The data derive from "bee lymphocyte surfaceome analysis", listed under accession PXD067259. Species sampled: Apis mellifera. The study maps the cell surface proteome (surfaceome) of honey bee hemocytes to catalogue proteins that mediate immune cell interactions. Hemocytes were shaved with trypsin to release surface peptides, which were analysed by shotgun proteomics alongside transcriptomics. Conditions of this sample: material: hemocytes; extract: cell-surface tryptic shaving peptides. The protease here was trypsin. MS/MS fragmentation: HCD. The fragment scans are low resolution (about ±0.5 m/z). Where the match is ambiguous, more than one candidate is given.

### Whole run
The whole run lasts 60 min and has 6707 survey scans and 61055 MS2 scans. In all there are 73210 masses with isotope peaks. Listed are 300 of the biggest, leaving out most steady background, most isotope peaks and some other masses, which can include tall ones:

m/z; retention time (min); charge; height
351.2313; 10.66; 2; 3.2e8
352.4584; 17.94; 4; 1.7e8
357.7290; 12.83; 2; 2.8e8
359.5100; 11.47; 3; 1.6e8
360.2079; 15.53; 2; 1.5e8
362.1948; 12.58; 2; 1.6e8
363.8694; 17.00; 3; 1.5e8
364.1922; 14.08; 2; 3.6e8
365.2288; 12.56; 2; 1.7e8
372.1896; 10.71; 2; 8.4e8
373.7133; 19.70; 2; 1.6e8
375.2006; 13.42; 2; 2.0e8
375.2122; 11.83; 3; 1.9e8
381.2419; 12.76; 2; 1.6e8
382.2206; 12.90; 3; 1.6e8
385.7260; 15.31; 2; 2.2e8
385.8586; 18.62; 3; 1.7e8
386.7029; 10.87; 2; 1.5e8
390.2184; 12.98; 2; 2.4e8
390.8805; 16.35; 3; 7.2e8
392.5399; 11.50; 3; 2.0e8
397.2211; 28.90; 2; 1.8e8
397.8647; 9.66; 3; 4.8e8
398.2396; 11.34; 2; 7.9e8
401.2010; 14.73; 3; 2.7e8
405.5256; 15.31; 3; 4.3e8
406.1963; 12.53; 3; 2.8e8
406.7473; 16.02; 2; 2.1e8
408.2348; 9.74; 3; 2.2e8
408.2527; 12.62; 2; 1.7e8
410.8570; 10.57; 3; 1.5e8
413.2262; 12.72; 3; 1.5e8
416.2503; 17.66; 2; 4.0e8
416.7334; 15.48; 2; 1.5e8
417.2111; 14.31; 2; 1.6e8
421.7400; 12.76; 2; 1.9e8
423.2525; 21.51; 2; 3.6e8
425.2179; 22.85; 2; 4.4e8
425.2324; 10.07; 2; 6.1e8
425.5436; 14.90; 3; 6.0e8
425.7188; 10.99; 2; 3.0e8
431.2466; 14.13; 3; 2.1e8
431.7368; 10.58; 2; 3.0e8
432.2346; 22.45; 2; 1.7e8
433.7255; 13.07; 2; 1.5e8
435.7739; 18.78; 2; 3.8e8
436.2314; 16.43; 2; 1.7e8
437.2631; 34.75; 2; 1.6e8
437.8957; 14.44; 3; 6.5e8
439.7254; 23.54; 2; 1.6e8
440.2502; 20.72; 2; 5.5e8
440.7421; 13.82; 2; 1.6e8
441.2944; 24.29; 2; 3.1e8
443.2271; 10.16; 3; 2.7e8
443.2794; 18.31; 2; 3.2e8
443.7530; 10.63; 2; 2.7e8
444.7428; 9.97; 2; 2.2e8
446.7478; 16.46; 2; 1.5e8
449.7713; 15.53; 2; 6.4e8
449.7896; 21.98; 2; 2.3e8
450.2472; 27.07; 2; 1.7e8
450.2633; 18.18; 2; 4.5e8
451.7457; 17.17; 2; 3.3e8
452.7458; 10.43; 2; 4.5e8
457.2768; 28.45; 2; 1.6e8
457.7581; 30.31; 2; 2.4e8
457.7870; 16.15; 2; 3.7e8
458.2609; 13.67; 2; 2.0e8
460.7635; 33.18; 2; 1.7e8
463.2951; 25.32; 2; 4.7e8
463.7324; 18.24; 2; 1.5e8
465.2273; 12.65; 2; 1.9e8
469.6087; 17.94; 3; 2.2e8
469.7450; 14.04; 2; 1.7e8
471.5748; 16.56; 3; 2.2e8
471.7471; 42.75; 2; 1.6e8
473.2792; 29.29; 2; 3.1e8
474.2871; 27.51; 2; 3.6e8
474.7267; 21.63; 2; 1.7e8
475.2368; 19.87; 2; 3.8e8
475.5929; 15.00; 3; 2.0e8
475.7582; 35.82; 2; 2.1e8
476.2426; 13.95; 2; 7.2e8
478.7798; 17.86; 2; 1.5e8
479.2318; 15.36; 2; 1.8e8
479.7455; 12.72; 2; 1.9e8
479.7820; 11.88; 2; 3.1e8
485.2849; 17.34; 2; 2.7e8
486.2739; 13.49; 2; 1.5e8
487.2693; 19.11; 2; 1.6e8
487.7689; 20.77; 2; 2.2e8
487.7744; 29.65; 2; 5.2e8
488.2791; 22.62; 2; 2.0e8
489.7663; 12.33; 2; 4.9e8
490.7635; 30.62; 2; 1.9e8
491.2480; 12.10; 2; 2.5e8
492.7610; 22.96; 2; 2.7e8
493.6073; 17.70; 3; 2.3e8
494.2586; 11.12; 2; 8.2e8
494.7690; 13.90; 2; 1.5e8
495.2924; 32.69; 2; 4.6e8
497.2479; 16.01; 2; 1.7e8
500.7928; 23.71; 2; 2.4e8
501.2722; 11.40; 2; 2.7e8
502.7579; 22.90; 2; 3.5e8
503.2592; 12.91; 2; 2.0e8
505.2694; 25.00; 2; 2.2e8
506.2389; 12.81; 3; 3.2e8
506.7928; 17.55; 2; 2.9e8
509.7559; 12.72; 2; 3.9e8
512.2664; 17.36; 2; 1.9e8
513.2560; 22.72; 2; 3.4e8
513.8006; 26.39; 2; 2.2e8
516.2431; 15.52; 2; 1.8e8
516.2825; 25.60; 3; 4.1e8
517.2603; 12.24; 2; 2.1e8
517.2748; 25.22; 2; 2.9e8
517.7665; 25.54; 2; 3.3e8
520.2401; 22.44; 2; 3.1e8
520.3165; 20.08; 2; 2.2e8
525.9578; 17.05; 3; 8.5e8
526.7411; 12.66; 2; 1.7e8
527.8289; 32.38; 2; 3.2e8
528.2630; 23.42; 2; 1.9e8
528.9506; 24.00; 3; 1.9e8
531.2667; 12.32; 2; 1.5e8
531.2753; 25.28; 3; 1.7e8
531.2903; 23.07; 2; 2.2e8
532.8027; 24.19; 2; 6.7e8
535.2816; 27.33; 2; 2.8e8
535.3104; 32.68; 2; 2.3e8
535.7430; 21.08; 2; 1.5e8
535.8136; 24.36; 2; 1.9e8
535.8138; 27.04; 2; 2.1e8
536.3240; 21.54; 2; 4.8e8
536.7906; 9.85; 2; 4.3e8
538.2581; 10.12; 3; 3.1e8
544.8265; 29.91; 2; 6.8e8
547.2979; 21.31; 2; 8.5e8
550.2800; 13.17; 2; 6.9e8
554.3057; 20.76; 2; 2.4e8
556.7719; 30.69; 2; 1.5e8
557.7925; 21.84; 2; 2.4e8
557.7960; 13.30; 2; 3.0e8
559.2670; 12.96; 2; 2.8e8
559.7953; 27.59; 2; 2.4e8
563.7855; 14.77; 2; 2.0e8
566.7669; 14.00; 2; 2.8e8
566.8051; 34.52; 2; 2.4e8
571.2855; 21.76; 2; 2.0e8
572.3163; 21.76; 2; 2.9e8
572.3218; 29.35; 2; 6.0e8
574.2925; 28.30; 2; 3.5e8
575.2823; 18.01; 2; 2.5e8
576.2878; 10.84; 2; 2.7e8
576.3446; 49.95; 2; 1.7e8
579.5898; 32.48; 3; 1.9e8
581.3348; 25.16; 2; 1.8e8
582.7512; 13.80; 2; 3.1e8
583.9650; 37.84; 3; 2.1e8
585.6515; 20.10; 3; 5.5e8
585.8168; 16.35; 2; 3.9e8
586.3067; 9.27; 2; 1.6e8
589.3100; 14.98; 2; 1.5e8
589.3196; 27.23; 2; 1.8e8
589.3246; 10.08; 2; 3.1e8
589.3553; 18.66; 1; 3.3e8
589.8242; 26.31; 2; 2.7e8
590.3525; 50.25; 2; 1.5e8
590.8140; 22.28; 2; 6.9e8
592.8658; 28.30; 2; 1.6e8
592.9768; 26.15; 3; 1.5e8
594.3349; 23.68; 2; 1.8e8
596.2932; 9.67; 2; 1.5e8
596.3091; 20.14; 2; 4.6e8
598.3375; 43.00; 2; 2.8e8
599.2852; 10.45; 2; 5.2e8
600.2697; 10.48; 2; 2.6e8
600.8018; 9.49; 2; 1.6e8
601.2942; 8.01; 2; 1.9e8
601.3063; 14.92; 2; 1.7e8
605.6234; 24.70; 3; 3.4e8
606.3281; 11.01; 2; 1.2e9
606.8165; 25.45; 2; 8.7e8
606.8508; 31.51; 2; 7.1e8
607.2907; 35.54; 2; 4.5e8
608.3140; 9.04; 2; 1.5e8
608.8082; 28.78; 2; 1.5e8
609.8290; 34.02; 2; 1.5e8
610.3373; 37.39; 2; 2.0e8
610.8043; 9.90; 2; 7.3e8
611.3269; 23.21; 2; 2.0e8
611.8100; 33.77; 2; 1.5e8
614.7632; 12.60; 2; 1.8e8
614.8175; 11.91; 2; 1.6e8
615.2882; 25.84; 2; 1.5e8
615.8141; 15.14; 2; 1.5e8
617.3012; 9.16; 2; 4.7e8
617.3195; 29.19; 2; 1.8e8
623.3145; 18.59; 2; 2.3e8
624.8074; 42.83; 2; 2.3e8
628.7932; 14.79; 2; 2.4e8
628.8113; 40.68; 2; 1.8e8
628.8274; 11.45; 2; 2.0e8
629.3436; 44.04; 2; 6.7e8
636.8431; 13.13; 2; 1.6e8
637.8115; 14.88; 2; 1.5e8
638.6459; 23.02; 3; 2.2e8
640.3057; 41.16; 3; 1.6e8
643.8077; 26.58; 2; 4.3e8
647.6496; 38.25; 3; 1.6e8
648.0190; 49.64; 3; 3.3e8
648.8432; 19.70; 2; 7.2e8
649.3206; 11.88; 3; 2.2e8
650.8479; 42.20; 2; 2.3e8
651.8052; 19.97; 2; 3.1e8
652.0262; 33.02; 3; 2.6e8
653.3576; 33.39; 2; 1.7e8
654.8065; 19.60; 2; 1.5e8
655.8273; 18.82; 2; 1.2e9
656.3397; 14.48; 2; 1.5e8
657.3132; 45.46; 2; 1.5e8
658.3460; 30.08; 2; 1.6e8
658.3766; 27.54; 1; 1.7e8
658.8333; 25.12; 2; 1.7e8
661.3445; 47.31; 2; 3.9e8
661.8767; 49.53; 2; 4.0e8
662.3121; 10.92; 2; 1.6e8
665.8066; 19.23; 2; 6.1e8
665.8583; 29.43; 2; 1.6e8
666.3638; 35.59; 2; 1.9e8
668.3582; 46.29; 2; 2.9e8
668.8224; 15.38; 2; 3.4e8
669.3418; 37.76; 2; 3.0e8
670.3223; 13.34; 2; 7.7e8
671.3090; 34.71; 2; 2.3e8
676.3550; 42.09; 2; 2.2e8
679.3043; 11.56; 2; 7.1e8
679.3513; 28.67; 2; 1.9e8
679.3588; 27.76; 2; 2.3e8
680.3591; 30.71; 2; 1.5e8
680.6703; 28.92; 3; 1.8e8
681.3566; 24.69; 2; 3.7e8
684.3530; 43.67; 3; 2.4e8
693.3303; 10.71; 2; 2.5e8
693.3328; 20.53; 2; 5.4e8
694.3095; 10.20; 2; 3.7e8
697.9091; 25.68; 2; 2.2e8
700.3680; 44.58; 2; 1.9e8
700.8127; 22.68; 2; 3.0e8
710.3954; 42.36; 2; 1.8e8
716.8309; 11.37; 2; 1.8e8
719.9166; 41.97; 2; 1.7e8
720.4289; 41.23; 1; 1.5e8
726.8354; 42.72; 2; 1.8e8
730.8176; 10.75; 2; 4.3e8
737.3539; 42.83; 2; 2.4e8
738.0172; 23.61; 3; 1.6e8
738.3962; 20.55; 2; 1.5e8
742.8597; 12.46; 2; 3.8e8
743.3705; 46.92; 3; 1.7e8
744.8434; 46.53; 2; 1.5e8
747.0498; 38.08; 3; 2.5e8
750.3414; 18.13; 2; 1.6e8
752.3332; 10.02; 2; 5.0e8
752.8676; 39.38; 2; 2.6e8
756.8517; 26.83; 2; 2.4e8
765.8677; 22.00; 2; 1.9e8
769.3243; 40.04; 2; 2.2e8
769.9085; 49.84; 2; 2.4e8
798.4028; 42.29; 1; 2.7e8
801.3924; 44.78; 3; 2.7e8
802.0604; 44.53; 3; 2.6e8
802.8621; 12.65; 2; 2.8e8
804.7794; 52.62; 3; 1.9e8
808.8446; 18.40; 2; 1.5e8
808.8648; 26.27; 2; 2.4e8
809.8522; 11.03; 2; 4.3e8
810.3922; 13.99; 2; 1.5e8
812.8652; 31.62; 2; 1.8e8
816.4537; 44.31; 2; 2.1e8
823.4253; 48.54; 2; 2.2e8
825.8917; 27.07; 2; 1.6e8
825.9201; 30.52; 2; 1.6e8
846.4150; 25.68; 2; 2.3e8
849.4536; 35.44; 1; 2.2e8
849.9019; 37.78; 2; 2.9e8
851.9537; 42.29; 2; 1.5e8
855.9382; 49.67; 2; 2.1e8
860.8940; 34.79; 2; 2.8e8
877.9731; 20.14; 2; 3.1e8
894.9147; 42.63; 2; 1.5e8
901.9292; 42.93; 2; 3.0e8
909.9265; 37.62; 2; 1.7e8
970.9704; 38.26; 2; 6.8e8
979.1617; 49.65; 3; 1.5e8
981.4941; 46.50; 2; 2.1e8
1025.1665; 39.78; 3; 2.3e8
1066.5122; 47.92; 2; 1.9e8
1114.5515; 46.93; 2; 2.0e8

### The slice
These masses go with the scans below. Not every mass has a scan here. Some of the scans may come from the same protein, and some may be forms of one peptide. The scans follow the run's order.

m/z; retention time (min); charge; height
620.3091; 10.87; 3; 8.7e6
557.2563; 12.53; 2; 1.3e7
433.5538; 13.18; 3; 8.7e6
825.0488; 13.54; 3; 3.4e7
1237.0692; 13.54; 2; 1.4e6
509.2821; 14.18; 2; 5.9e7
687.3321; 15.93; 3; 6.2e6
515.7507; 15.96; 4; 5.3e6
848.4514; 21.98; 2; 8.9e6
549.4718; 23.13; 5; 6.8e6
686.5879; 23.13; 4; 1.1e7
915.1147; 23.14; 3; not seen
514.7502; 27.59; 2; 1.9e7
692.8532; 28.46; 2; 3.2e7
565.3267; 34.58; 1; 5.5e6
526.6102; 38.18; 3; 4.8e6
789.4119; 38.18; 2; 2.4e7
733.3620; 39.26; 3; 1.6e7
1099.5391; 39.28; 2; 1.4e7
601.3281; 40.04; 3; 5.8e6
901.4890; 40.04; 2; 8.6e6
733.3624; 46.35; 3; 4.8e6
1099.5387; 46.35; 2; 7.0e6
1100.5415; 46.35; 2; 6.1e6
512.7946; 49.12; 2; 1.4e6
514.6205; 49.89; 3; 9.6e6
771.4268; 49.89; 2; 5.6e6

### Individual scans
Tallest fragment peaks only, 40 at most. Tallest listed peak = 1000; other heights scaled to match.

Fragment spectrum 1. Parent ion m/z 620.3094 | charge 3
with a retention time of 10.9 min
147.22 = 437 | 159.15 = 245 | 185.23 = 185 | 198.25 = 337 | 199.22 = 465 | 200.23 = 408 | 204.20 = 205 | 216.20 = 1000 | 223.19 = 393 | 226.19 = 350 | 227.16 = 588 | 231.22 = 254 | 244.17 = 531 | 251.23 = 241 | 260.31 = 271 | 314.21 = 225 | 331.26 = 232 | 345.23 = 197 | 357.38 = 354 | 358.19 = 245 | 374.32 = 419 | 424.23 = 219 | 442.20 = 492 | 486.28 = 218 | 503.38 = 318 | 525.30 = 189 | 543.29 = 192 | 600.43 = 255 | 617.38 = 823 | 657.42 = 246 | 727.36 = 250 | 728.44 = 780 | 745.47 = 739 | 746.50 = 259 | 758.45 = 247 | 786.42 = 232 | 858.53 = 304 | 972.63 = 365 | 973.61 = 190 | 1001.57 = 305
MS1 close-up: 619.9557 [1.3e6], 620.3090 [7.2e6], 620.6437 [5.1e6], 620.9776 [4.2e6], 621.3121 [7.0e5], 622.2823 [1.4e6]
Plausible peptides: {"SKPESQTENLQNENLK": 0.99}
From: Hypoxia up-regulated protein 1 (LOC551763, A0A7M7R7W3)
Assigned peaks: 147.22 (y(1)), 260.31 (y(2)), 374.32 (y(3)), 503.38 (y(4)), 617.38 (y(5)), 745.47 (y(6)), 858.53 (y(7)), 972.63 (y(8)), 216.20 (b(2)), 442.20 (b(4)), 657.42 (b(6)), 758.45 (b(7)), 1001.57 (b(9)), 600.43 (y(5)-NH3), 727.36 (y(6)-H2O), 728.44 (y(6)-NH3), 198.25 (b(2)-H2O), 199.22 (b(2)-NH3), 424.23 (b(4)-H2O), 746.50 (y(6) iso1), 973.61 (y(8) iso1)

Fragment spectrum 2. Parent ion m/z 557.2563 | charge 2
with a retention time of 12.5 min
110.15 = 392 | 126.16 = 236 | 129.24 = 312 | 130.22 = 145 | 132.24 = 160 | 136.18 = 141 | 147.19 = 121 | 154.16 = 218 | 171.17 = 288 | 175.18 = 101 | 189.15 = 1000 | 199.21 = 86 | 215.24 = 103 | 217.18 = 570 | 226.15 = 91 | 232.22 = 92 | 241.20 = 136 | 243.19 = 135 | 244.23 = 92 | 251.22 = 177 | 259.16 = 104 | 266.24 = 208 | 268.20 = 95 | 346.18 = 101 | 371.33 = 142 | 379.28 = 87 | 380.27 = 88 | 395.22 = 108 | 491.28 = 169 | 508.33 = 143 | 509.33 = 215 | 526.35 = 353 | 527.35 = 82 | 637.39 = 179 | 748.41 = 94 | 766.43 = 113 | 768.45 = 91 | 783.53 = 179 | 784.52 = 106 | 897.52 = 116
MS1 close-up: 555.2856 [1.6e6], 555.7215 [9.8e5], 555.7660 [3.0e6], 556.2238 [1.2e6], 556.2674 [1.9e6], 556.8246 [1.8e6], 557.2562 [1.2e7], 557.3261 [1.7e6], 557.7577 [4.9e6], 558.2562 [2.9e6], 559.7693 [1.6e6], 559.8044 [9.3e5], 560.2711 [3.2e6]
Plausible peptides: {"SEEEIHQEL": 0.99}
From: Hypoxia up-regulated protein 1 (LOC551763, A0A7M7R7W3)
Assigned peaks: 132.24 (y(1)), 526.35 (y(4)), 768.45 (y(6)), 897.52 (y(7)), 217.18 (b(2)), 346.18 (b(3)), 243.19 (y(2)-H2O), 371.33 (y(3)-H2O), 508.33 (y(4)-H2O), 509.33 (y(4)-NH3), 199.21 (b(2)-H2O), 189.15 (a(2)), 110.15 (Imm-H), 527.35 (y(4) iso1)

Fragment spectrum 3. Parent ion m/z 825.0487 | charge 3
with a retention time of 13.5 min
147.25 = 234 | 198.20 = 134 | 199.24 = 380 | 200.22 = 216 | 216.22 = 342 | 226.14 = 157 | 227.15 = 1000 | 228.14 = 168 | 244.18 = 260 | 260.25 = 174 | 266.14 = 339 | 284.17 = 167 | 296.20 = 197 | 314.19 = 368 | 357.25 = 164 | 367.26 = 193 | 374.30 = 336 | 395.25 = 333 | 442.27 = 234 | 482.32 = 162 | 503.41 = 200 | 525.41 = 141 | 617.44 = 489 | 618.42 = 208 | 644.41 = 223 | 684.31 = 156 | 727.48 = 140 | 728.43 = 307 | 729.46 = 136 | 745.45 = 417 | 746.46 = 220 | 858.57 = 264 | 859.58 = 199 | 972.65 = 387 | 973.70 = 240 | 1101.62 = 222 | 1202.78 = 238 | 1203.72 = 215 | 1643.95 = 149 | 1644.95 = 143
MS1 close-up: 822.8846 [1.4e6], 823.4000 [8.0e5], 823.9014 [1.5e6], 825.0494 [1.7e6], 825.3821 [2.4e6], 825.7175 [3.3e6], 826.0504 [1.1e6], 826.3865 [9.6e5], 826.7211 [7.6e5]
Compared with scan 1, this peptide measures about 614.22 Da heavier. The peaks in common include scan 1's y(1), y(2), y(3), y(4), y(5), y(6), y(7) and y(8).
Plausible peptides: {"EGPESDSKPESQTENLQNENLK": 0.99}
From: Hypoxia up-regulated protein 1 (LOC551763, A0A7M7R7W3)
Assigned peaks: 147.25 (y(1)), 260.25 (y(2)), 374.30 (y(3)), 503.41 (y(4)), 617.44 (y(5)), 745.45 (y(6)), 858.57 (y(7)), 972.65 (y(8)), 1101.62 (y(9)), 1202.78 (y(10)), 1643.95 (y(14)), 284.17 (b(3)), 357.25 (y(3)-NH3), 727.48 (y(6)-H2O), 728.43 (y(6)-NH3), 266.14 (b(3)-H2O), 395.25 (b(4)-H2O), 482.32 (b(5)-H2O), 684.31 (b(7)-H2O), 618.42 (y(5) iso1), 729.46 (y(6)-NH3 iso1), 746.46 (y(6) iso1), 973.70 (y(8) iso1), 1203.72 (y(10) iso1), 1644.95 (y(14) iso1)

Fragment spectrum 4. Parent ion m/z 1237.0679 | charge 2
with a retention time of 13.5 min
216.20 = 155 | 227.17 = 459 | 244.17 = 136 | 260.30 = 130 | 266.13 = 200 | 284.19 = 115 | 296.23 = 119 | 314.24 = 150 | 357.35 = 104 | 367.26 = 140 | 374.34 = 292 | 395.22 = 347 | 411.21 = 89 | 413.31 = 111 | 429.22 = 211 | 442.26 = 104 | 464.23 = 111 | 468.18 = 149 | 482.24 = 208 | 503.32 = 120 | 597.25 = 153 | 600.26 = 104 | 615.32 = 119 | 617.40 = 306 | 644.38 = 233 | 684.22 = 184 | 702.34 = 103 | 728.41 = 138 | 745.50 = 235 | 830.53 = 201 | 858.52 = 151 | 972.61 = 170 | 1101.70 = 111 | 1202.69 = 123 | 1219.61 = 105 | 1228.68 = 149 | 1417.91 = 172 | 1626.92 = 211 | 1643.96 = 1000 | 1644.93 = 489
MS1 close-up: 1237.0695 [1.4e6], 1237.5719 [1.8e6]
Same neutral mass as scan 3, at another charge and at about the same time. The peaks in common include scan 3's y(4), y(5), y(6), y(7), y(8), y(9), y(10) and y(14).
Plausible peptides: {"EGPESDSKPESQTENLQNENLK": 0.99}
From: Hypoxia up-regulated protein 1 (LOC551763, A0A7M7R7W3)
Assigned peaks: 260.30 (y(2)), 374.34 (y(3)), 503.32 (y(4)), 617.40 (y(5)), 745.50 (y(6)), 858.52 (y(7)), 972.61 (y(8)), 1101.70 (y(9)), 1202.69 (y(10)), 1417.91 (y(12)), 1643.96 (y(14)), 284.19 (b(3)), 413.31 (b(4)), 615.32 (b(6)), 702.34 (b(7)), 830.53 (b(8)), 357.35 (y(3)-NH3), 728.41 (y(6)-NH3), 1626.92 (y(14)-NH3), 266.13 (b(3)-H2O), 395.22 (b(4)-H2O), 482.24 (b(5)-H2O), 597.25 (b(6)-H2O), 684.22 (b(7)-H2O), 1644.93 (y(14) iso1)

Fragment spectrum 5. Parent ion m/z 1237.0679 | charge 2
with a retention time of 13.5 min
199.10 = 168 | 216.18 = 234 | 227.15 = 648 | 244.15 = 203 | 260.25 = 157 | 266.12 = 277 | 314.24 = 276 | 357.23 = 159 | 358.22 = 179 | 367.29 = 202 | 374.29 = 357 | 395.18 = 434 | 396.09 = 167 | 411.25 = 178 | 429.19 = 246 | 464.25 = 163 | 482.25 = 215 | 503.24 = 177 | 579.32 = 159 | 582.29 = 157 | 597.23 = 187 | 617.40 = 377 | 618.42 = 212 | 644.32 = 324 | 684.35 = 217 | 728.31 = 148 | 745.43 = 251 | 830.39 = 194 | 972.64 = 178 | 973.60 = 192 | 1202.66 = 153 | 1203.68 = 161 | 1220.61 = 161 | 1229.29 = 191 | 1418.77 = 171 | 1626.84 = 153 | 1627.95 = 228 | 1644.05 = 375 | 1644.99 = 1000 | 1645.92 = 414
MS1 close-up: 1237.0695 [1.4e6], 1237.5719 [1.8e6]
Same precursor as scan 4 and at about the same time. The peaks in common include that scan's y(2), y(3), y(4), y(5), y(6), y(8), y(10) and y(14).
Plausible peptides: {"EGPESDSKPESQTENLQNENLK": 0.90}
From: Hypoxia up-regulated protein 1 (LOC551763, A0A7M7R7W3)
Assigned peaks: 260.25 (y(2)), 374.29 (y(3)), 503.24 (y(4)), 617.40 (y(5)), 745.43 (y(6)), 972.64 (y(8)), 1202.66 (y(10)), 1644.05 (y(14)), 830.39 (b(8)), 357.23 (y(3)-NH3), 728.31 (y(6)-NH3), 1626.84 (y(14)-NH3), 266.12 (b(3)-H2O), 395.18 (b(4)-H2O), 482.25 (b(5)-H2O), 597.23 (b(6)-H2O), 684.35 (b(7)-H2O)

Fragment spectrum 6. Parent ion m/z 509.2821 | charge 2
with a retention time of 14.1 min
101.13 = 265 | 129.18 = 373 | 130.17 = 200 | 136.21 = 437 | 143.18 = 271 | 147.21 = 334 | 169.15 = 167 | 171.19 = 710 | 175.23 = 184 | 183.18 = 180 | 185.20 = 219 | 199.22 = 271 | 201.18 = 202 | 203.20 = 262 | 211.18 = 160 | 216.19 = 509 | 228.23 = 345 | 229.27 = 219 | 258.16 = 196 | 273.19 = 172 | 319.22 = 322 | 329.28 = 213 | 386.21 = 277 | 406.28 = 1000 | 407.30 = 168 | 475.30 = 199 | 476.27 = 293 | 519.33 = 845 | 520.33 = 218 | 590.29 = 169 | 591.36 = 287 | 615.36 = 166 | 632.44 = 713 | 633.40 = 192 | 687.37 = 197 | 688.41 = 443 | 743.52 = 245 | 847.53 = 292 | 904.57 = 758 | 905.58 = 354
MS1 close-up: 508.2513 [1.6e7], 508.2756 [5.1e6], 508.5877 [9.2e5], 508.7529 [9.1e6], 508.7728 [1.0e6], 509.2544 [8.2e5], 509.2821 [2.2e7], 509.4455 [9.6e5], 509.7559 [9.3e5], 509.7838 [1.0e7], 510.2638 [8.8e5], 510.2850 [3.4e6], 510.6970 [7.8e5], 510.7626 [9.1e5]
Plausible peptides: {"LGSQILSGDK": 0.99}
From: Hypoxia up-regulated protein 1 (LOC551763, A0A7M7R7W3)
Assigned peaks: 147.21 (y(1)), 319.22 (y(3)), 406.28 (y(4)), 519.33 (y(5)), 632.44 (y(6)), 847.53 (y(8)), 904.57 (y(9)), 171.19 (b(2)), 258.16 (b(3)), 386.21 (b(4)), 129.18 (y(1)-H2O), 615.36 (y(6)-NH3), 743.52 (y(7)-NH3), 143.18 (a(2)), 407.30 (y(4) iso1), 520.33 (y(5) iso1), 633.40 (y(6) iso1), 905.58 (y(9) iso1)

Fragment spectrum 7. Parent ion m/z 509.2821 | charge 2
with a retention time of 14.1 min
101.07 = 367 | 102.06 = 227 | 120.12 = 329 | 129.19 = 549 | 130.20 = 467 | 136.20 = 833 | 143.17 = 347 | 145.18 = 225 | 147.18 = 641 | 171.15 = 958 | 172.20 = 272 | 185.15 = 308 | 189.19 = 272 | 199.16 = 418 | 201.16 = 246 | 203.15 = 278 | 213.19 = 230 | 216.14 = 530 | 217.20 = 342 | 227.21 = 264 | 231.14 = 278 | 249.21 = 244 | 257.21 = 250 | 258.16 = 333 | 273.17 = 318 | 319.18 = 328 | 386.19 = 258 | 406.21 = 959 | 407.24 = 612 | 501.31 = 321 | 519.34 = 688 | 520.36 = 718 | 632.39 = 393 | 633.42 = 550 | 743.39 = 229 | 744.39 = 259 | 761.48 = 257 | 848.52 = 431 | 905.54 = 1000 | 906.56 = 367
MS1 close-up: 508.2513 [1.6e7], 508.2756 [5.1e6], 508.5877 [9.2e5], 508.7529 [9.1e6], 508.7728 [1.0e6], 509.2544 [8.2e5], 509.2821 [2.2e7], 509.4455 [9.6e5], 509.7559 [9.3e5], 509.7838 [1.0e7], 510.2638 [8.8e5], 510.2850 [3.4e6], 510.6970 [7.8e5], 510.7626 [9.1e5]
Same precursor as scan 6 and at about the same time. The peaks in common include scan 6's b(2), b(3), b(4), y(1), y(3), y(4), y(5) and y(6).
Plausible peptides: {"LGSQILSGDK": 0.99}
From: Hypoxia up-regulated protein 1 (LOC551763, A0A7M7R7W3)
Assigned peaks: 147.18 (y(1)), 319.18 (y(3)), 406.21 (y(4)), 519.34 (y(5)), 632.39 (y(6)), 171.15 (b(2)), 258.16 (b(3)), 386.19 (b(4)), 129.19 (y(1)-H2O), 743.39 (y(7)-NH3), 143.17 (a(2))

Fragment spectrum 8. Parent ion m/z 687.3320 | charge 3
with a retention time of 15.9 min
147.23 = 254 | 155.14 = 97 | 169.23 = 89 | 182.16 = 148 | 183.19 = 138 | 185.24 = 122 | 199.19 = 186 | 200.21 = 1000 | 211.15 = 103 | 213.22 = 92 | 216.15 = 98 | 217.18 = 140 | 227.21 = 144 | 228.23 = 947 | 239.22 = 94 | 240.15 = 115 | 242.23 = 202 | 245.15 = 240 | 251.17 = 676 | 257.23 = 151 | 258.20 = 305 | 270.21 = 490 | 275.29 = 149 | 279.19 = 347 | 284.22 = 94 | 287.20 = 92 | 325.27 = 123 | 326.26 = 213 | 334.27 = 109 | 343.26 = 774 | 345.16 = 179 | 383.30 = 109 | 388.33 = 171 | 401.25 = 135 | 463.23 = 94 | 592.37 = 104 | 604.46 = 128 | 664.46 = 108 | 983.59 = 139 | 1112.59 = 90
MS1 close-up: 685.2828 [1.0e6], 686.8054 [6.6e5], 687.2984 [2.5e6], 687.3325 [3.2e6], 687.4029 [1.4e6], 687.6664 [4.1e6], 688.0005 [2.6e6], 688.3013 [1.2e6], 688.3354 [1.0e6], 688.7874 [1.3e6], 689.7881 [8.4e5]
Plausible peptides: {"EDIKPVHEESEYSELQK": 0.90}
From: Hypoxia up-regulated protein 1 (LOC551763, A0A7M7R7W3)
Assigned peaks: 147.23 (y(1)), 275.29 (y(2)), 388.33 (y(3)), 604.46 (y(5)), 983.59 (y(8)), 1112.59 (y(9)), 245.15 (b(2)), 257.23 (y(2)-H2O), 258.20 (y(2)-NH3), 227.21 (b(2)-H2O), 664.46 (b(6)-H2O), 217.18 (a(2))

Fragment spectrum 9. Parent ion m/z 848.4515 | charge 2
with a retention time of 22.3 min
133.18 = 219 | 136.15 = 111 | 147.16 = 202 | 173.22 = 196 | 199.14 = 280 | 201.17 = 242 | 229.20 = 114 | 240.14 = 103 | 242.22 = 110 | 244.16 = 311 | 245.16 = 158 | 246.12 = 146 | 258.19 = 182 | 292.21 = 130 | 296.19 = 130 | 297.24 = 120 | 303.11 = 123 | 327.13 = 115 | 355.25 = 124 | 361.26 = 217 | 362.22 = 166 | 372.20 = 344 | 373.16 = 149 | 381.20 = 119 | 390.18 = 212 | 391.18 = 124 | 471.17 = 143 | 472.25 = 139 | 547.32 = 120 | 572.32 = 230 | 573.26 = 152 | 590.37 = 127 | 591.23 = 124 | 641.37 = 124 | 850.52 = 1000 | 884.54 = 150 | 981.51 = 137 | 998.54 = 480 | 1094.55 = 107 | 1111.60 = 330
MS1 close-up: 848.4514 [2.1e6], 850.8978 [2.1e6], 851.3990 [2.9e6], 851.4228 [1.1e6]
Plausible peptides: unidentified

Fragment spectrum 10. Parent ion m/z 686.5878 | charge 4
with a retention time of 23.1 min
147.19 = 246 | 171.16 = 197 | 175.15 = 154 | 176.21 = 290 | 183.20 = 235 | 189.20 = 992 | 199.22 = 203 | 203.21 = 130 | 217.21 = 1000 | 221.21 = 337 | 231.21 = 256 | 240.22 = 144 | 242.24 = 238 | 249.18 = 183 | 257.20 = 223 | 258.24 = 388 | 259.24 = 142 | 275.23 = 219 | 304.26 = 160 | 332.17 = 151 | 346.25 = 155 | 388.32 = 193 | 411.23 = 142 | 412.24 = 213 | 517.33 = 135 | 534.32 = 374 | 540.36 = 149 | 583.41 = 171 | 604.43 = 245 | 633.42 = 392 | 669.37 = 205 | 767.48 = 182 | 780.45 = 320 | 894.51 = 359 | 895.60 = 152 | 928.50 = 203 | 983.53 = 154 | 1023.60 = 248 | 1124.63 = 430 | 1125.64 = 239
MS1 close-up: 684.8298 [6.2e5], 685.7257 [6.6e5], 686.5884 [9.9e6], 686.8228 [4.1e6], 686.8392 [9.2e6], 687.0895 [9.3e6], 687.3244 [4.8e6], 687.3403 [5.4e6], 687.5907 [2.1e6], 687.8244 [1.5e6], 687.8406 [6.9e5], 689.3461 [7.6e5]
Compared with scan 8, this peptide measures about 683.35 Da heavier. The peaks in common include that scan's y(1), y(2), y(3), y(5) and y(8). Moved by the same mass: scan 8's b(2) to 928.50 (b(8) here).
Plausible peptides: {"SEEPLKEDIKPVHEESEYSELQK": 0.99}
From: Hypoxia up-regulated protein 1 (LOC551763, A0A7M7R7W3)
Assigned peaks: 147.19 (y(1)), 275.23 (y(2)), 388.32 (y(3)), 517.33 (y(4)), 604.43 (y(5)), 767.48 (y(6)), 983.53 (y(8)), 217.21 (b(2)), 346.25 (b(3)), 928.50 (b(8)), 257.20 (y(2)-H2O), 258.24 (y(2)-NH3), 199.22 (b(2)-H2O), 1023.60 (b(9)-H2O), 189.20 (a(2))

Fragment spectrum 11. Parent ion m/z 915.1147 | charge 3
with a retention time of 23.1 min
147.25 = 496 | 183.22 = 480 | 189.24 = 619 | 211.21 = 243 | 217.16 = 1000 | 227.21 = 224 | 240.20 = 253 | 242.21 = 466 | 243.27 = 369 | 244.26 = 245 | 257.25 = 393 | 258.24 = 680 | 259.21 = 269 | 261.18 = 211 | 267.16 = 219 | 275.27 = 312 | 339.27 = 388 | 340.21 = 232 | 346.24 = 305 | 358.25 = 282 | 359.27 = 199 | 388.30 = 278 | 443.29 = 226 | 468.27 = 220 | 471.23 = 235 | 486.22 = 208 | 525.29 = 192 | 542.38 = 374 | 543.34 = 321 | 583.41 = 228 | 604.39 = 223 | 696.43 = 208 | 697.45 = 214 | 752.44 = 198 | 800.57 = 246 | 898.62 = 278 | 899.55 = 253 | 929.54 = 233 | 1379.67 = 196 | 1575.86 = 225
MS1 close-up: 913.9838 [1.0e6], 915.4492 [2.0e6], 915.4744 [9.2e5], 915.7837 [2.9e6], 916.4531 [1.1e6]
Same neutral mass as scan 10, at another charge and at about the same time. Recurring here: that scan's b(2), b(3), y(1), y(2), y(3) and y(5).
Plausible peptides: {"SEEPLKEDIKPVHEESEYSELQK": 0.90}
From: Hypoxia up-regulated protein 1 (LOC551763, A0A7M7R7W3)
Assigned peaks: 147.25 (y(1)), 275.27 (y(2)), 388.30 (y(3)), 604.39 (y(5)), 800.57 (y(20) 3+), 217.16 (b(2)), 346.24 (b(3)), 443.29 (b(4)), 257.25 (y(2)-H2O), 258.24 (y(2)-NH3), 189.24 (a(2))

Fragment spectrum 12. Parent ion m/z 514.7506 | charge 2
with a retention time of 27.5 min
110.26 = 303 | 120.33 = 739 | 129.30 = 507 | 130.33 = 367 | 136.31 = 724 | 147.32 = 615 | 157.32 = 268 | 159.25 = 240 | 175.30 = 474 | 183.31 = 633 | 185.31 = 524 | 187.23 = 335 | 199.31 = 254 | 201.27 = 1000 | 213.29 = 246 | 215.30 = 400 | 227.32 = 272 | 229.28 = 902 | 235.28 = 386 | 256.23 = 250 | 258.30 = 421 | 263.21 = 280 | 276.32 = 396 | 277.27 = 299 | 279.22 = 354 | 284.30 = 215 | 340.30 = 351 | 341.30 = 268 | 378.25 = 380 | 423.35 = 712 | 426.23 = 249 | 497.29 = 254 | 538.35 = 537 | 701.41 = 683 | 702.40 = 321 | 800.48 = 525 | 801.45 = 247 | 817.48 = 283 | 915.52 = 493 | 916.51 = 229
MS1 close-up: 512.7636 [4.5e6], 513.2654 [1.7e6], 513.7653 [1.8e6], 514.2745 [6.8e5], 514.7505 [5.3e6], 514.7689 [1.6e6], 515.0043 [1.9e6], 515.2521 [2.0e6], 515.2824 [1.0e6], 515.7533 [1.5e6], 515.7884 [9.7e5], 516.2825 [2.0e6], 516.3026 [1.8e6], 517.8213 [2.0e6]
Plausible peptides: {"LDVYDFEK": 0.99}
From: Hypoxia up-regulated protein 1 (LOC551763, A0A7M7R7W3)
Assigned peaks: 147.32 (y(1)), 276.32 (y(2)), 423.35 (y(3)), 538.35 (y(4)), 701.41 (y(5)), 800.48 (y(6)), 915.52 (y(7)), 229.28 (b(2)), 129.30 (y(1)-H2O), 201.27 (a(2)), 120.33 (Imm-F), 136.31 (Imm-Y), 702.40 (y(5) iso1), 801.45 (y(6) iso1), 916.51 (y(7) iso1)

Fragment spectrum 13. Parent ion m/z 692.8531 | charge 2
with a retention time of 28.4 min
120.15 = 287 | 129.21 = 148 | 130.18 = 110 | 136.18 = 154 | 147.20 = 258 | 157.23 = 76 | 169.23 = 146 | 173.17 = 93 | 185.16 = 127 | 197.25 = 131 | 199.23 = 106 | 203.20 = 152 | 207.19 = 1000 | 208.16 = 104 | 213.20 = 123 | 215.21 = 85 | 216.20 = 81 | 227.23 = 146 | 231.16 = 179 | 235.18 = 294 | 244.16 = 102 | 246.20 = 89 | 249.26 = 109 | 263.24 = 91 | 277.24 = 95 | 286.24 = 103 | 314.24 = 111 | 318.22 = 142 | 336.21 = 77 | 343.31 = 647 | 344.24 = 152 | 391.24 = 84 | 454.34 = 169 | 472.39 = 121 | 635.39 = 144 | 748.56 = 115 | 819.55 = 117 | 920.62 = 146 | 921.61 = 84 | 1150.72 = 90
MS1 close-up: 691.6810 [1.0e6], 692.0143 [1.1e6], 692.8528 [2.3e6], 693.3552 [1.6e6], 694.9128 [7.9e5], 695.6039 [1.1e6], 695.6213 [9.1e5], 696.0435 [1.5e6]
Plausible peptides: {"SFTETALYEPVK": 0.99}
From: Hypoxia up-regulated protein 1 (LOC551763, A0A7M7R7W3)
Assigned peaks: 147.20 (y(1)), 246.20 (y(2)), 343.31 (y(3)), 472.39 (y(4)), 635.39 (y(5)), 748.56 (y(6)), 819.55 (y(7)), 920.62 (y(8)), 1150.72 (y(10)), 235.18 (b(2)), 336.21 (b(3)), 129.21 (y(1)-H2O), 454.34 (y(4)-H2O), 318.22 (b(3)-H2O), 207.19 (a(2)), 120.15 (Imm-F), 136.18 (Imm-Y), 921.61 (y(8) iso1)

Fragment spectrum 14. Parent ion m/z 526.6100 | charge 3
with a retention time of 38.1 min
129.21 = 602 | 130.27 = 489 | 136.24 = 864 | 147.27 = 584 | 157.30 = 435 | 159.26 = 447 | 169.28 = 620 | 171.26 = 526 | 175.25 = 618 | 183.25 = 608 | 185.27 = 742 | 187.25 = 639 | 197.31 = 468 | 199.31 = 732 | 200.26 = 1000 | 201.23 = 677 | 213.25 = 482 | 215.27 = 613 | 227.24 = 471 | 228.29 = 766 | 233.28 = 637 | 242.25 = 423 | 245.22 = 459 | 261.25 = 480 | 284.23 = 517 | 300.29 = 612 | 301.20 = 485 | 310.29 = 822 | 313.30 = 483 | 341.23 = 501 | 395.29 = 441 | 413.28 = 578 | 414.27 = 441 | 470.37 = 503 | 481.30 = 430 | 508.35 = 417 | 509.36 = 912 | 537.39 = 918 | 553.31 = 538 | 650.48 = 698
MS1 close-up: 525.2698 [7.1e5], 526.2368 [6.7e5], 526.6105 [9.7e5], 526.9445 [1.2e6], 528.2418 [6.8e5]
Plausible peptides: {"NINTDEAAVLGAVYK": 0.90}
From: Hypoxia up-regulated protein 1 (LOC551763, A0A7M7R7W3)
Assigned peaks: 147.27 (y(1)), 310.29 (y(2)), 537.39 (y(5)), 650.48 (y(6)), 228.29 (b(2)), 129.21 (y(1)-H2O), 200.26 (a(2)), 136.24 (Imm-Y)

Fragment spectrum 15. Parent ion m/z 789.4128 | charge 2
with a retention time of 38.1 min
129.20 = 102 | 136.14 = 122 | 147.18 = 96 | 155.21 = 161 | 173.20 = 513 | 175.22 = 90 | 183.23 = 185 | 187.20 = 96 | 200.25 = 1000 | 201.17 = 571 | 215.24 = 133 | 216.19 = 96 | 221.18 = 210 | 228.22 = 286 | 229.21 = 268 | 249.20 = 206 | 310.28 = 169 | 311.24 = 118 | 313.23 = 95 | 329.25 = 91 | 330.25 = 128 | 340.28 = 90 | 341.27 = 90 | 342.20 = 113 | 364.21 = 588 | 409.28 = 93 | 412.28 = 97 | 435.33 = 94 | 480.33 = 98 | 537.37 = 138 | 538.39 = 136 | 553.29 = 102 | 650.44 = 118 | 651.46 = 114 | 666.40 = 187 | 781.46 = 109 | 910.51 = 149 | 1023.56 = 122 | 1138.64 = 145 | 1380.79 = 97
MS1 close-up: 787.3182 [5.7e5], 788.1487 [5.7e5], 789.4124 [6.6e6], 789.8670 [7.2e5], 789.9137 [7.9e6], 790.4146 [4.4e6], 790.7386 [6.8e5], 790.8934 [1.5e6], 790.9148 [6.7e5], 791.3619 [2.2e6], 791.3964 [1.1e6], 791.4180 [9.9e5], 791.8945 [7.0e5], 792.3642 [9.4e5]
The same neutral mass as scan 14, in a different charge state and at about the same time. Recurring here: scan 14's b(2), y(1), y(2), y(5) and y(6).
Plausible peptides: {"NINTDEAAVLGAVYK": 0.99}
From: Hypoxia up-regulated protein 1 (LOC551763, A0A7M7R7W3)
Assigned peaks: 147.18 (y(1)), 310.28 (y(2)), 409.28 (y(3)), 480.33 (y(4)), 537.37 (y(5)), 650.44 (y(6)), 228.22 (b(2)), 342.20 (b(3)), 129.20 (y(1)-H2O), 910.51 (b(9)-H2O), 1023.56 (b(10)-H2O), 200.25 (a(2)), 136.14 (Imm-Y)

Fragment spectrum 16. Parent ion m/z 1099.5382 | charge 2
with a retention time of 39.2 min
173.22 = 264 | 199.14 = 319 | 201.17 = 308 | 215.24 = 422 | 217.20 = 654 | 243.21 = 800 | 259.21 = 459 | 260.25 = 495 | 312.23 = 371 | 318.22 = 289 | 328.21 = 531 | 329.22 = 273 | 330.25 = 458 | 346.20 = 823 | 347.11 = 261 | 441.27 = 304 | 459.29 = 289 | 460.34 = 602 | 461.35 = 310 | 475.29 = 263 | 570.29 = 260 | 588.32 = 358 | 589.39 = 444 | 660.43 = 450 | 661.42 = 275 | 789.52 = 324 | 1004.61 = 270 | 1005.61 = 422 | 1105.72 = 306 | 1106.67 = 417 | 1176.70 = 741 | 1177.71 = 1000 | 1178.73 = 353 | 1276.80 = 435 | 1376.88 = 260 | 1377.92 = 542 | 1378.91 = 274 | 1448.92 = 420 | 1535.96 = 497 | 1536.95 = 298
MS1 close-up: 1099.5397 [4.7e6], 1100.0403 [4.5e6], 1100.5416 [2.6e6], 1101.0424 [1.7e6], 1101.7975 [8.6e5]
Plausible peptides: {"LESEEYATVATSQEAESILK": 0.99}
From: Hypoxia up-regulated protein 1 (LOC551763, A0A7M7R7W3)
Assigned peaks: 260.25 (y(2)), 460.34 (y(4)), 589.39 (y(5)), 660.43 (y(6)), 789.52 (y(7)), 1004.61 (y(9)), 1105.72 (y(10)), 1176.70 (y(11)), 1376.88 (y(13)), 243.21 (b(2)), 330.25 (b(3)), 459.29 (b(4)), 588.32 (b(5)), 312.23 (b(3)-H2O), 441.27 (b(4)-H2O), 570.29 (b(5)-H2O), 215.24 (a(2))

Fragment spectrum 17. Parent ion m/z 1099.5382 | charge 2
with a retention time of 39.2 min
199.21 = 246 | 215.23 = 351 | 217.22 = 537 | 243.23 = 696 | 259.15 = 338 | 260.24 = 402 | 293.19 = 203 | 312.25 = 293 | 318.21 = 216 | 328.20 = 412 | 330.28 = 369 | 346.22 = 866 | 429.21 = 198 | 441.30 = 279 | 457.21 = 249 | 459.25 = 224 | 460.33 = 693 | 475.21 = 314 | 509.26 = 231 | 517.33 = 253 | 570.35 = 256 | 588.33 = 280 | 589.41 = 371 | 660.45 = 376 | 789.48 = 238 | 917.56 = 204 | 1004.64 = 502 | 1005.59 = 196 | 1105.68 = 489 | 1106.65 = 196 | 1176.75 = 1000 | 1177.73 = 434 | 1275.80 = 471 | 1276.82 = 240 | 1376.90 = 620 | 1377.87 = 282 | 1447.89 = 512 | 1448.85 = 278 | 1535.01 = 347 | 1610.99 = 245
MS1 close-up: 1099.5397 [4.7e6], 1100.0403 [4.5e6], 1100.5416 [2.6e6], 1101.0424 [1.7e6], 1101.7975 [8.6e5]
Same precursor as scan 16 and at about the same time. The peaks in common include that scan's y(4), y(5), y(6), y(7), y(9), y(10), y(11) and y(13).
Plausible peptides: {"LESEEYATVATSQEAESILK": 0.99}
From: Hypoxia up-regulated protein 1 (LOC551763, A0A7M7R7W3)
Assigned peaks: 260.24 (y(2)), 460.33 (y(4)), 589.41 (y(5)), 660.45 (y(6)), 789.48 (y(7)), 917.56 (y(8)), 1004.64 (y(9)), 1105.68 (y(10)), 1176.75 (y(11)), 1275.80 (y(12)), 1376.90 (y(13)), 1447.89 (y(14)), 1610.99 (y(15)), 243.23 (b(2)), 330.28 (b(3)), 459.25 (b(4)), 588.33 (b(5)), 312.25 (b(3)-H2O), 441.30 (b(4)-H2O), 570.35 (b(5)-H2O), 215.23 (a(2)), 1005.59 (y(9) iso1), 1106.65 (y(10) iso1), 1177.73 (y(11) iso1), 1276.82 (y(12) iso1), 1377.87 (y(13) iso1), 1448.85 (y(14) iso1)

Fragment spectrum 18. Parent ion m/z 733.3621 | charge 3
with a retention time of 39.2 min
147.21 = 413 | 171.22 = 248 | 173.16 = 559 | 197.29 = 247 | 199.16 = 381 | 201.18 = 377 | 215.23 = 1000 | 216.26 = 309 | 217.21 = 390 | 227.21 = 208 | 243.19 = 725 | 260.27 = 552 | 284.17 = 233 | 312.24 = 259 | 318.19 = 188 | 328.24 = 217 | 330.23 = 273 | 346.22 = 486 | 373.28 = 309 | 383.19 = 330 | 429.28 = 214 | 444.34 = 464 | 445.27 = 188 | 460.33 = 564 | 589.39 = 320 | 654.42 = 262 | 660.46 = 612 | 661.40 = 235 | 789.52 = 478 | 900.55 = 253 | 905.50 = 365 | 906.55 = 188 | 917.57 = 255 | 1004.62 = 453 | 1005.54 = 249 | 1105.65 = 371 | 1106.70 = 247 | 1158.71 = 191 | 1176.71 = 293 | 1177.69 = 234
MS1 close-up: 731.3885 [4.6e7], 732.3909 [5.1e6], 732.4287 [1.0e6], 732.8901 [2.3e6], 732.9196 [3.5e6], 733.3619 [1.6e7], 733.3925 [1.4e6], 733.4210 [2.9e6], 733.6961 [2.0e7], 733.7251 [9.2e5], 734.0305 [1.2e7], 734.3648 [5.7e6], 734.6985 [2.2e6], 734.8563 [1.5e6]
Same neutral mass as scan 16, in a different charge state and at about the same time. Shared peaks include that scan's y(2), y(4), y(5), y(6), y(7), y(9), y(10) and y(11).
Plausible peptides: {"LESEEYATVATSQEAESILK": 0.99}
From: Hypoxia up-regulated protein 1 (LOC551763, A0A7M7R7W3)
Assigned peaks: 147.21 (y(1)), 260.27 (y(2)), 373.28 (y(3)), 460.33 (y(4)), 589.39 (y(5)), 660.46 (y(6)), 789.52 (y(7)), 917.57 (y(8)), 1004.62 (y(9)), 1105.65 (y(10)), 1176.71 (y(11)), 243.19 (b(2)), 330.23 (b(3)), 900.55 (y(8)-NH3), 1158.71 (y(11)-H2O), 312.24 (b(3)-H2O), 215.23 (a(2)), 661.40 (y(6) iso1), 1005.54 (y(9) iso1), 1106.70 (y(10) iso1), 1177.69 (y(11) iso1)

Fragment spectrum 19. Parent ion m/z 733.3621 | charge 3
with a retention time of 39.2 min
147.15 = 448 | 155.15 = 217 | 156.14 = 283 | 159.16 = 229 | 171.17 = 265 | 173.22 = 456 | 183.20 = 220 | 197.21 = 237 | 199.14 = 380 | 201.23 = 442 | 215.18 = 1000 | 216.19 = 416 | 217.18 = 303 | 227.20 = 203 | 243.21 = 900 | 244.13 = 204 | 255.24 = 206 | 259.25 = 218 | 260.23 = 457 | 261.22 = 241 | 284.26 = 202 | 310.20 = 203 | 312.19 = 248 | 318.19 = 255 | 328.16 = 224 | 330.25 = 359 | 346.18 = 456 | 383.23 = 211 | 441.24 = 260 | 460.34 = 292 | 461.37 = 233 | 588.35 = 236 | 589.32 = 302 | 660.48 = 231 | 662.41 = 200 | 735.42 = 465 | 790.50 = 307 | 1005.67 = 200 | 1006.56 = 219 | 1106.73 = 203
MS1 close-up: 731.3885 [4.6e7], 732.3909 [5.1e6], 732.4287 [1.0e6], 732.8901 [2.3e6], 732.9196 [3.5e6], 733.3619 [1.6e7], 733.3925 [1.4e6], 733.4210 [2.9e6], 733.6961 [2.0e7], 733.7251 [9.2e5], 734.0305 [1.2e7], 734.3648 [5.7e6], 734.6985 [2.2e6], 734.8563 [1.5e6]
Same precursor as scan 18 and at about the same time. Shared peaks include scan 18's b(2), b(3), y(1), y(2), y(4) and y(6).
Plausible peptides: {"LESEEYATVATSQEAESILK": 0.90}
From: Hypoxia up-regulated protein 1 (LOC551763, A0A7M7R7W3)
Assigned peaks: 147.15 (y(1)), 260.23 (y(2)), 460.34 (y(4)), 660.48 (y(6)), 243.21 (b(2)), 330.25 (b(3)), 588.35 (b(5)), 312.19 (b(3)-H2O), 441.24 (b(4)-H2O), 215.18 (a(2))

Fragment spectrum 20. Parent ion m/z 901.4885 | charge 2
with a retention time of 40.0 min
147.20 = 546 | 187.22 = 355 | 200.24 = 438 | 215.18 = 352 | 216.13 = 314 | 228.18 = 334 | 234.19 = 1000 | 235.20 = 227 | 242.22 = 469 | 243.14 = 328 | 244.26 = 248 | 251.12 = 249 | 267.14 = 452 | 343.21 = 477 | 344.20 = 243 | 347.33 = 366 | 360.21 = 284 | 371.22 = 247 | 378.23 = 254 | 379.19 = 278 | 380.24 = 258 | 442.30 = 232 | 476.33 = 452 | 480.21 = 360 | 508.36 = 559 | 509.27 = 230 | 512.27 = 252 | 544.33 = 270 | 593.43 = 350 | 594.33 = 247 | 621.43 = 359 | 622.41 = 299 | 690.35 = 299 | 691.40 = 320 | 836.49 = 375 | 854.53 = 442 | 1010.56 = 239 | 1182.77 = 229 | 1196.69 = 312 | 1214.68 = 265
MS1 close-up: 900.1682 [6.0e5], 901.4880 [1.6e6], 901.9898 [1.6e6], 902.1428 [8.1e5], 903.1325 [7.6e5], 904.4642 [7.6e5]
Plausible peptides: {"IQEHLSQYLTIELSK": 0.99}
From: Hypoxia up-regulated protein 1 (LOC551763, A0A7M7R7W3)
Assigned peaks: 147.20 (y(1)), 234.19 (y(2)), 347.33 (y(3)), 476.33 (y(4)), 242.22 (b(2)), 371.22 (b(3)), 508.36 (b(4)), 621.43 (b(5)), 836.49 (b(7)), 691.40 (b(6)-NH3), 1196.69 (b(10)-NH3), 343.21 (a(3)), 593.43 (a(5)), 690.35 (b(6)-H2O or y(6)), 509.27 (b(4) iso1)

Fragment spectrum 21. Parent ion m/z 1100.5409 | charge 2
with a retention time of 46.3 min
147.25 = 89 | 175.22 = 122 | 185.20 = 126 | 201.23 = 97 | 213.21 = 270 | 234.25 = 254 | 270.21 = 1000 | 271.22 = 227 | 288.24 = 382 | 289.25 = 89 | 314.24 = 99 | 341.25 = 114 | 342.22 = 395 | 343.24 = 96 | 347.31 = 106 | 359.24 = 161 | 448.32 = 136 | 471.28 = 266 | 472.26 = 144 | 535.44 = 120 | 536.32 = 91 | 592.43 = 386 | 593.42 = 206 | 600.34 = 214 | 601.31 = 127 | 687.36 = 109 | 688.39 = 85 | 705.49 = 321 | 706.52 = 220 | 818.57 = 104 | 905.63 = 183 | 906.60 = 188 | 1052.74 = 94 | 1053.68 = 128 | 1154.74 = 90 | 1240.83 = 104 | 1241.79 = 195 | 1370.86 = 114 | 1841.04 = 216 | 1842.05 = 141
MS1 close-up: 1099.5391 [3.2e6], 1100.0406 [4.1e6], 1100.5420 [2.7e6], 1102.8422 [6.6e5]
Plausible peptides: {"SSLAPDEEESTFSILGSTISK as its M+2 isotope": 0.99}
From: Hypoxia up-regulated protein 1 (LOC551763, A0A7M7R7W3)
Assigned peaks: 147.25 (y(1)), 234.25 (y(2)), 347.31 (y(3)), 448.32 (y(4)), 535.44 (y(5)), 592.43 (y(6)), 705.49 (y(7)), 818.57 (y(8)), 905.63 (y(9)), 1052.74 (y(10)), 1240.83 (y(12)), 175.22 (b(2)), 288.24 (b(3)), 359.24 (b(4)), 270.21 (b(3)-H2O), 341.25 (b(4)-H2O)

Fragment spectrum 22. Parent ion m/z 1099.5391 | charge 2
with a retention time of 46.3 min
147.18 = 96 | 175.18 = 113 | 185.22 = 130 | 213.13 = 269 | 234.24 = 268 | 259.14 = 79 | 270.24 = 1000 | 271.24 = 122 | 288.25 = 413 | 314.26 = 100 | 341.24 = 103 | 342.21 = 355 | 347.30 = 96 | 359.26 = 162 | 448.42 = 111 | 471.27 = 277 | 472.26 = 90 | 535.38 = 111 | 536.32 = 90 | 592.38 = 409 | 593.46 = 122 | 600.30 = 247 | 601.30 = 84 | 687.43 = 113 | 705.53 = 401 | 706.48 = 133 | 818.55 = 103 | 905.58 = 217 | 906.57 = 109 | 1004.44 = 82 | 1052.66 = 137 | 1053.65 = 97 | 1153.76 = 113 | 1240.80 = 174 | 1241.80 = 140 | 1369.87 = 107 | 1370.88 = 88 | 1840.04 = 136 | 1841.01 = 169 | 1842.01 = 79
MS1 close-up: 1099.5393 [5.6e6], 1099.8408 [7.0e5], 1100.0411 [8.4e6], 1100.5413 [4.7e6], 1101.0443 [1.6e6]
Plausible peptides: {"SSLAPDEEESTFSILGSTISK": 0.99}
From: Hypoxia up-regulated protein 1 (LOC551763, A0A7M7R7W3)
Assigned peaks: 234.24 (y(2)), 347.30 (y(3)), 448.42 (y(4)), 535.38 (y(5)), 592.38 (y(6)), 705.53 (y(7)), 818.55 (y(8)), 905.58 (y(9)), 1052.66 (y(10)), 1153.76 (y(11)), 1240.80 (y(12)), 1369.87 (y(13)), 1840.04 (y(17)), 175.18 (b(2)), 288.25 (b(3)), 359.26 (b(4)), 687.43 (y(7)-H2O), 270.24 (b(3)-H2O), 341.24 (b(4)-H2O), 147.18 (y(1) or a(2)), 593.46 (y(6) iso1), 706.48 (y(7) iso1), 906.57 (y(9) iso1), 1053.65 (y(10) iso1), 1241.80 (y(12) iso1), 1370.88 (y(13) iso1), 1841.01 (y(17) iso1)

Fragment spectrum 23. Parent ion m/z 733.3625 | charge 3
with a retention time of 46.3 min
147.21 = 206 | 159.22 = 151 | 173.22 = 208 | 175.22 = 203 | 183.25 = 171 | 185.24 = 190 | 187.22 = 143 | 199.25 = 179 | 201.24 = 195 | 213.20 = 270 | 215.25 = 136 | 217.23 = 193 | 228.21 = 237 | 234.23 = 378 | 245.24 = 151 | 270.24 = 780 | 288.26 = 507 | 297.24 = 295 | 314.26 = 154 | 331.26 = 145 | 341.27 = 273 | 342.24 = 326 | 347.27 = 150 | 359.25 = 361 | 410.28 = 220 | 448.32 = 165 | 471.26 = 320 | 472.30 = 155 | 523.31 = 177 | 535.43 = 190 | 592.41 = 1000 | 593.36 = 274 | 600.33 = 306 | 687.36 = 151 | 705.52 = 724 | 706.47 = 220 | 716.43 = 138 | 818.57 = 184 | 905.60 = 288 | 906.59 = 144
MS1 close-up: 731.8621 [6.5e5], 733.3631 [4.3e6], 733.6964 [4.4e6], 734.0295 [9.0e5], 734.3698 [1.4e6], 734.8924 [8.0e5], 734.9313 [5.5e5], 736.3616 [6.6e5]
Same neutral mass as scan 22, at another charge and at about the same time. The peaks in common include that scan's y(2), y(3), y(4), y(5), y(6), y(7), y(8) and y(9).
Plausible peptides: {"SSLAPDEEESTFSILGSTISK": 0.99}
From: Hypoxia up-regulated protein 1 (LOC551763, A0A7M7R7W3)
Assigned peaks: 147.21 (y(1)), 234.23 (y(2)), 347.27 (y(3)), 448.32 (y(4)), 535.43 (y(5)), 592.41 (y(6)), 705.52 (y(7)), 818.57 (y(8)), 905.60 (y(9)), 175.22 (b(2)), 288.26 (b(3)), 359.25 (b(4)), 523.31 (b(10) 2+), 217.23 (y(2)-NH3), 270.24 (b(3)-H2O), 341.27 (b(4)-H2O), 331.26 (a(4)), 593.36 (y(6) iso1), 706.47 (y(7) iso1), 906.59 (y(9) iso1)

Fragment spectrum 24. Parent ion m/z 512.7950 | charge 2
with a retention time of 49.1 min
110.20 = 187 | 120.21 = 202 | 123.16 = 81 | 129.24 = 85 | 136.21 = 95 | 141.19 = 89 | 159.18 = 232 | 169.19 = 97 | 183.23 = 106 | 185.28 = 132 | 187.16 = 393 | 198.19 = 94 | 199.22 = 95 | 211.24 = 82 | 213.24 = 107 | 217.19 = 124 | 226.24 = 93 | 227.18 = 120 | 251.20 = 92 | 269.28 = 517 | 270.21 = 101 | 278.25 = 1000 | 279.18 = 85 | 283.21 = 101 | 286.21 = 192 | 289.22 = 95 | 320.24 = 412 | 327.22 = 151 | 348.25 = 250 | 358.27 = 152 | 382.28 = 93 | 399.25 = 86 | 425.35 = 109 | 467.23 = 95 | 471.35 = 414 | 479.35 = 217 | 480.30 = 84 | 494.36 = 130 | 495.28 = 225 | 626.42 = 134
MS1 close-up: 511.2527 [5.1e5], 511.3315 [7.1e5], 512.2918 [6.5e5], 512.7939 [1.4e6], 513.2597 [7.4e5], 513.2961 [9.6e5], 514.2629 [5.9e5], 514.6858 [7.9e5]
Plausible peptides: {"DAVLFPIHI": 0.99}
From: Hypoxia up-regulated protein 1 (LOC551763, A0A7M7R7W3)
Assigned peaks: 269.28 (y(2)), 382.28 (y(3)), 479.35 (y(4)), 626.42 (y(5)), 187.16 (b(2)), 286.21 (b(3)), 399.25 (b(4)), 251.20 (y(2)-H2O), 169.19 (b(2)-H2O), 159.18 (a(2)), 110.20 (Imm-H), 120.21 (Imm-F), 480.30 (y(4) iso1)

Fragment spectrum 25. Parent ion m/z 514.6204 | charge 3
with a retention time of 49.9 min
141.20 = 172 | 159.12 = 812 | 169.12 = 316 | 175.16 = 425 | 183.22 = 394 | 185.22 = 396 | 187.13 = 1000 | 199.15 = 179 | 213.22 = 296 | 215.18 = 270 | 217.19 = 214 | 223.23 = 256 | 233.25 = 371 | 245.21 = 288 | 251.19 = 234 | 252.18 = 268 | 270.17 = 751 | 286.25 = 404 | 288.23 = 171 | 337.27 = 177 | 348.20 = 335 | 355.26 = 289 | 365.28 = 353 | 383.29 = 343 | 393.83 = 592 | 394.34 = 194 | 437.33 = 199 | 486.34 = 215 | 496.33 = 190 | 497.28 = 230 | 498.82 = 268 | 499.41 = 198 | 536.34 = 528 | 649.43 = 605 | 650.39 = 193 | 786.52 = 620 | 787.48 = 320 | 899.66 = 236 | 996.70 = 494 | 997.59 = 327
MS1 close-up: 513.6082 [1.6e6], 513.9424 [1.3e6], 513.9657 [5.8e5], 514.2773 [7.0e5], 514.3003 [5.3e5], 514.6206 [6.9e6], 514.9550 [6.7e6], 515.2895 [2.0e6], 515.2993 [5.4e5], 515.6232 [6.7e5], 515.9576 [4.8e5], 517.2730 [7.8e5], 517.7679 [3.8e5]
Compared with scan 24, this peptide measures about 517.26 Da heavier. Shared peaks include that scan's b(2) and b(3). Moved by the same mass: scan 24's y(2) to 786.52 (y(6) here), y(3) to 899.66 (y(7) here), y(4) to 996.70 (y(8) here).
Plausible peptides: {"DAVLFPIHIVFDR": 0.99}
From: Hypoxia up-regulated protein 1 (LOC551763, A0A7M7R7W3)
Assigned peaks: 175.16 (y(1)), 437.33 (y(3)), 536.34 (y(4)), 649.43 (y(5)), 786.52 (y(6)), 393.83 (y(6) 2+), 899.66 (y(7)), 996.70 (y(8)), 498.82 (y(8) 2+), 187.13 (b(2)), 286.25 (b(3)), 169.12 (b(2)-H2O), 159.12 (a(2)), 650.39 (y(5) iso1), 787.48 (y(6) iso1), 997.59 (y(8) iso1)

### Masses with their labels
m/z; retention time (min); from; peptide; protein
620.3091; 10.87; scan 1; SKPESQTENLQNENLK; Hypoxia up-regulated protein 1 (A0A7M7R7W3)
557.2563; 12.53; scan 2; SEEEIHQEL; Hypoxia up-regulated protein 1 (A0A7M7R7W3)
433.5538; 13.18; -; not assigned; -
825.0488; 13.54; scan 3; EGPESDSKPESQTENLQNENLK; Hypoxia up-regulated protein 1 (A0A7M7R7W3)
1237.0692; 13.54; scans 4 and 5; EGPESDSKPESQTENLQNENLK; Hypoxia up-regulated protein 1 (A0A7M7R7W3)
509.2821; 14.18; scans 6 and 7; LGSQILSGDK; Hypoxia up-regulated protein 1 (A0A7M7R7W3)
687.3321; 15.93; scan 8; EDIKPVHEESEYSELQK; Hypoxia up-regulated protein 1 (A0A7M7R7W3)
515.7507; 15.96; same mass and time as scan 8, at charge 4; EDIKPVHEESEYSELQK; Hypoxia up-regulated protein 1 (A0A7M7R7W3)
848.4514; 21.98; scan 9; not assigned; -
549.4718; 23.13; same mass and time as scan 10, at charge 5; SEEPLKEDIKPVHEESEYSELQK; Hypoxia up-regulated protein 1 (A0A7M7R7W3)
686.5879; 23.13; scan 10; SEEPLKEDIKPVHEESEYSELQK; Hypoxia up-regulated protein 1 (A0A7M7R7W3)
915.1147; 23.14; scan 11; SEEPLKEDIKPVHEESEYSELQK; Hypoxia up-regulated protein 1 (A0A7M7R7W3)
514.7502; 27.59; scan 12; LDVYDFEK; Hypoxia up-regulated protein 1 (A0A7M7R7W3)
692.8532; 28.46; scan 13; SFTETALYEPVK; Hypoxia up-regulated protein 1 (A0A7M7R7W3)
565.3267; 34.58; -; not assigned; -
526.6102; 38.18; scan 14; NINTDEAAVLGAVYK; Hypoxia up-regulated protein 1 (A0A7M7R7W3)
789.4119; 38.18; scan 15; NINTDEAAVLGAVYK; Hypoxia up-regulated protein 1 (A0A7M7R7W3)
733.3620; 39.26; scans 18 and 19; LESEEYATVATSQEAESILK; Hypoxia up-regulated protein 1 (A0A7M7R7W3)
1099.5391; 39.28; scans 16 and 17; LESEEYATVATSQEAESILK; Hypoxia up-regulated protein 1 (A0A7M7R7W3)
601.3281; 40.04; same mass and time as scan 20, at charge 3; IQEHLSQYLTIELSK; Hypoxia up-regulated protein 1 (A0A7M7R7W3)
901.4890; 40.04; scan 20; IQEHLSQYLTIELSK; Hypoxia up-regulated protein 1 (A0A7M7R7W3)
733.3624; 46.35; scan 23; SSLAPDEEESTFSILGSTISK; Hypoxia up-regulated protein 1 (A0A7M7R7W3)
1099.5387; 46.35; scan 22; SSLAPDEEESTFSILGSTISK; Hypoxia up-regulated protein 1 (A0A7M7R7W3)
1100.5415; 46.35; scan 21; SSLAPDEEESTFSILGSTISK as its M+2 isotope; Hypoxia up-regulated protein 1 (A0A7M7R7W3)
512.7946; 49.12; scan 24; DAVLFPIHI; Hypoxia up-regulated protein 1 (A0A7M7R7W3)
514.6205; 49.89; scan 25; DAVLFPIHIVFDR; Hypoxia up-regulated protein 1 (A0A7M7R7W3)
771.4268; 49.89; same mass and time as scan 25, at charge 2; DAVLFPIHIVFDR; Hypoxia up-regulated protein 1 (A0A7M7R7W3)

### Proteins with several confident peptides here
- Scans 1, 2, 3, 4, 5, 6, 7, 8, 10, 11, 12, 13, 14, 15, 16, 17, 18, 19, 20, 21, 22, 23, 24 and 25: 14 peptides of Hypoxia up-regulated protein 1 (LOC551763, A0A7M7R7W3). These scans cover residues 388-417, 434-446, 555-575, 587-609, 660-669, 680-687, 708-727, 828-839, 889-910 and 943-951 of its 951 residues.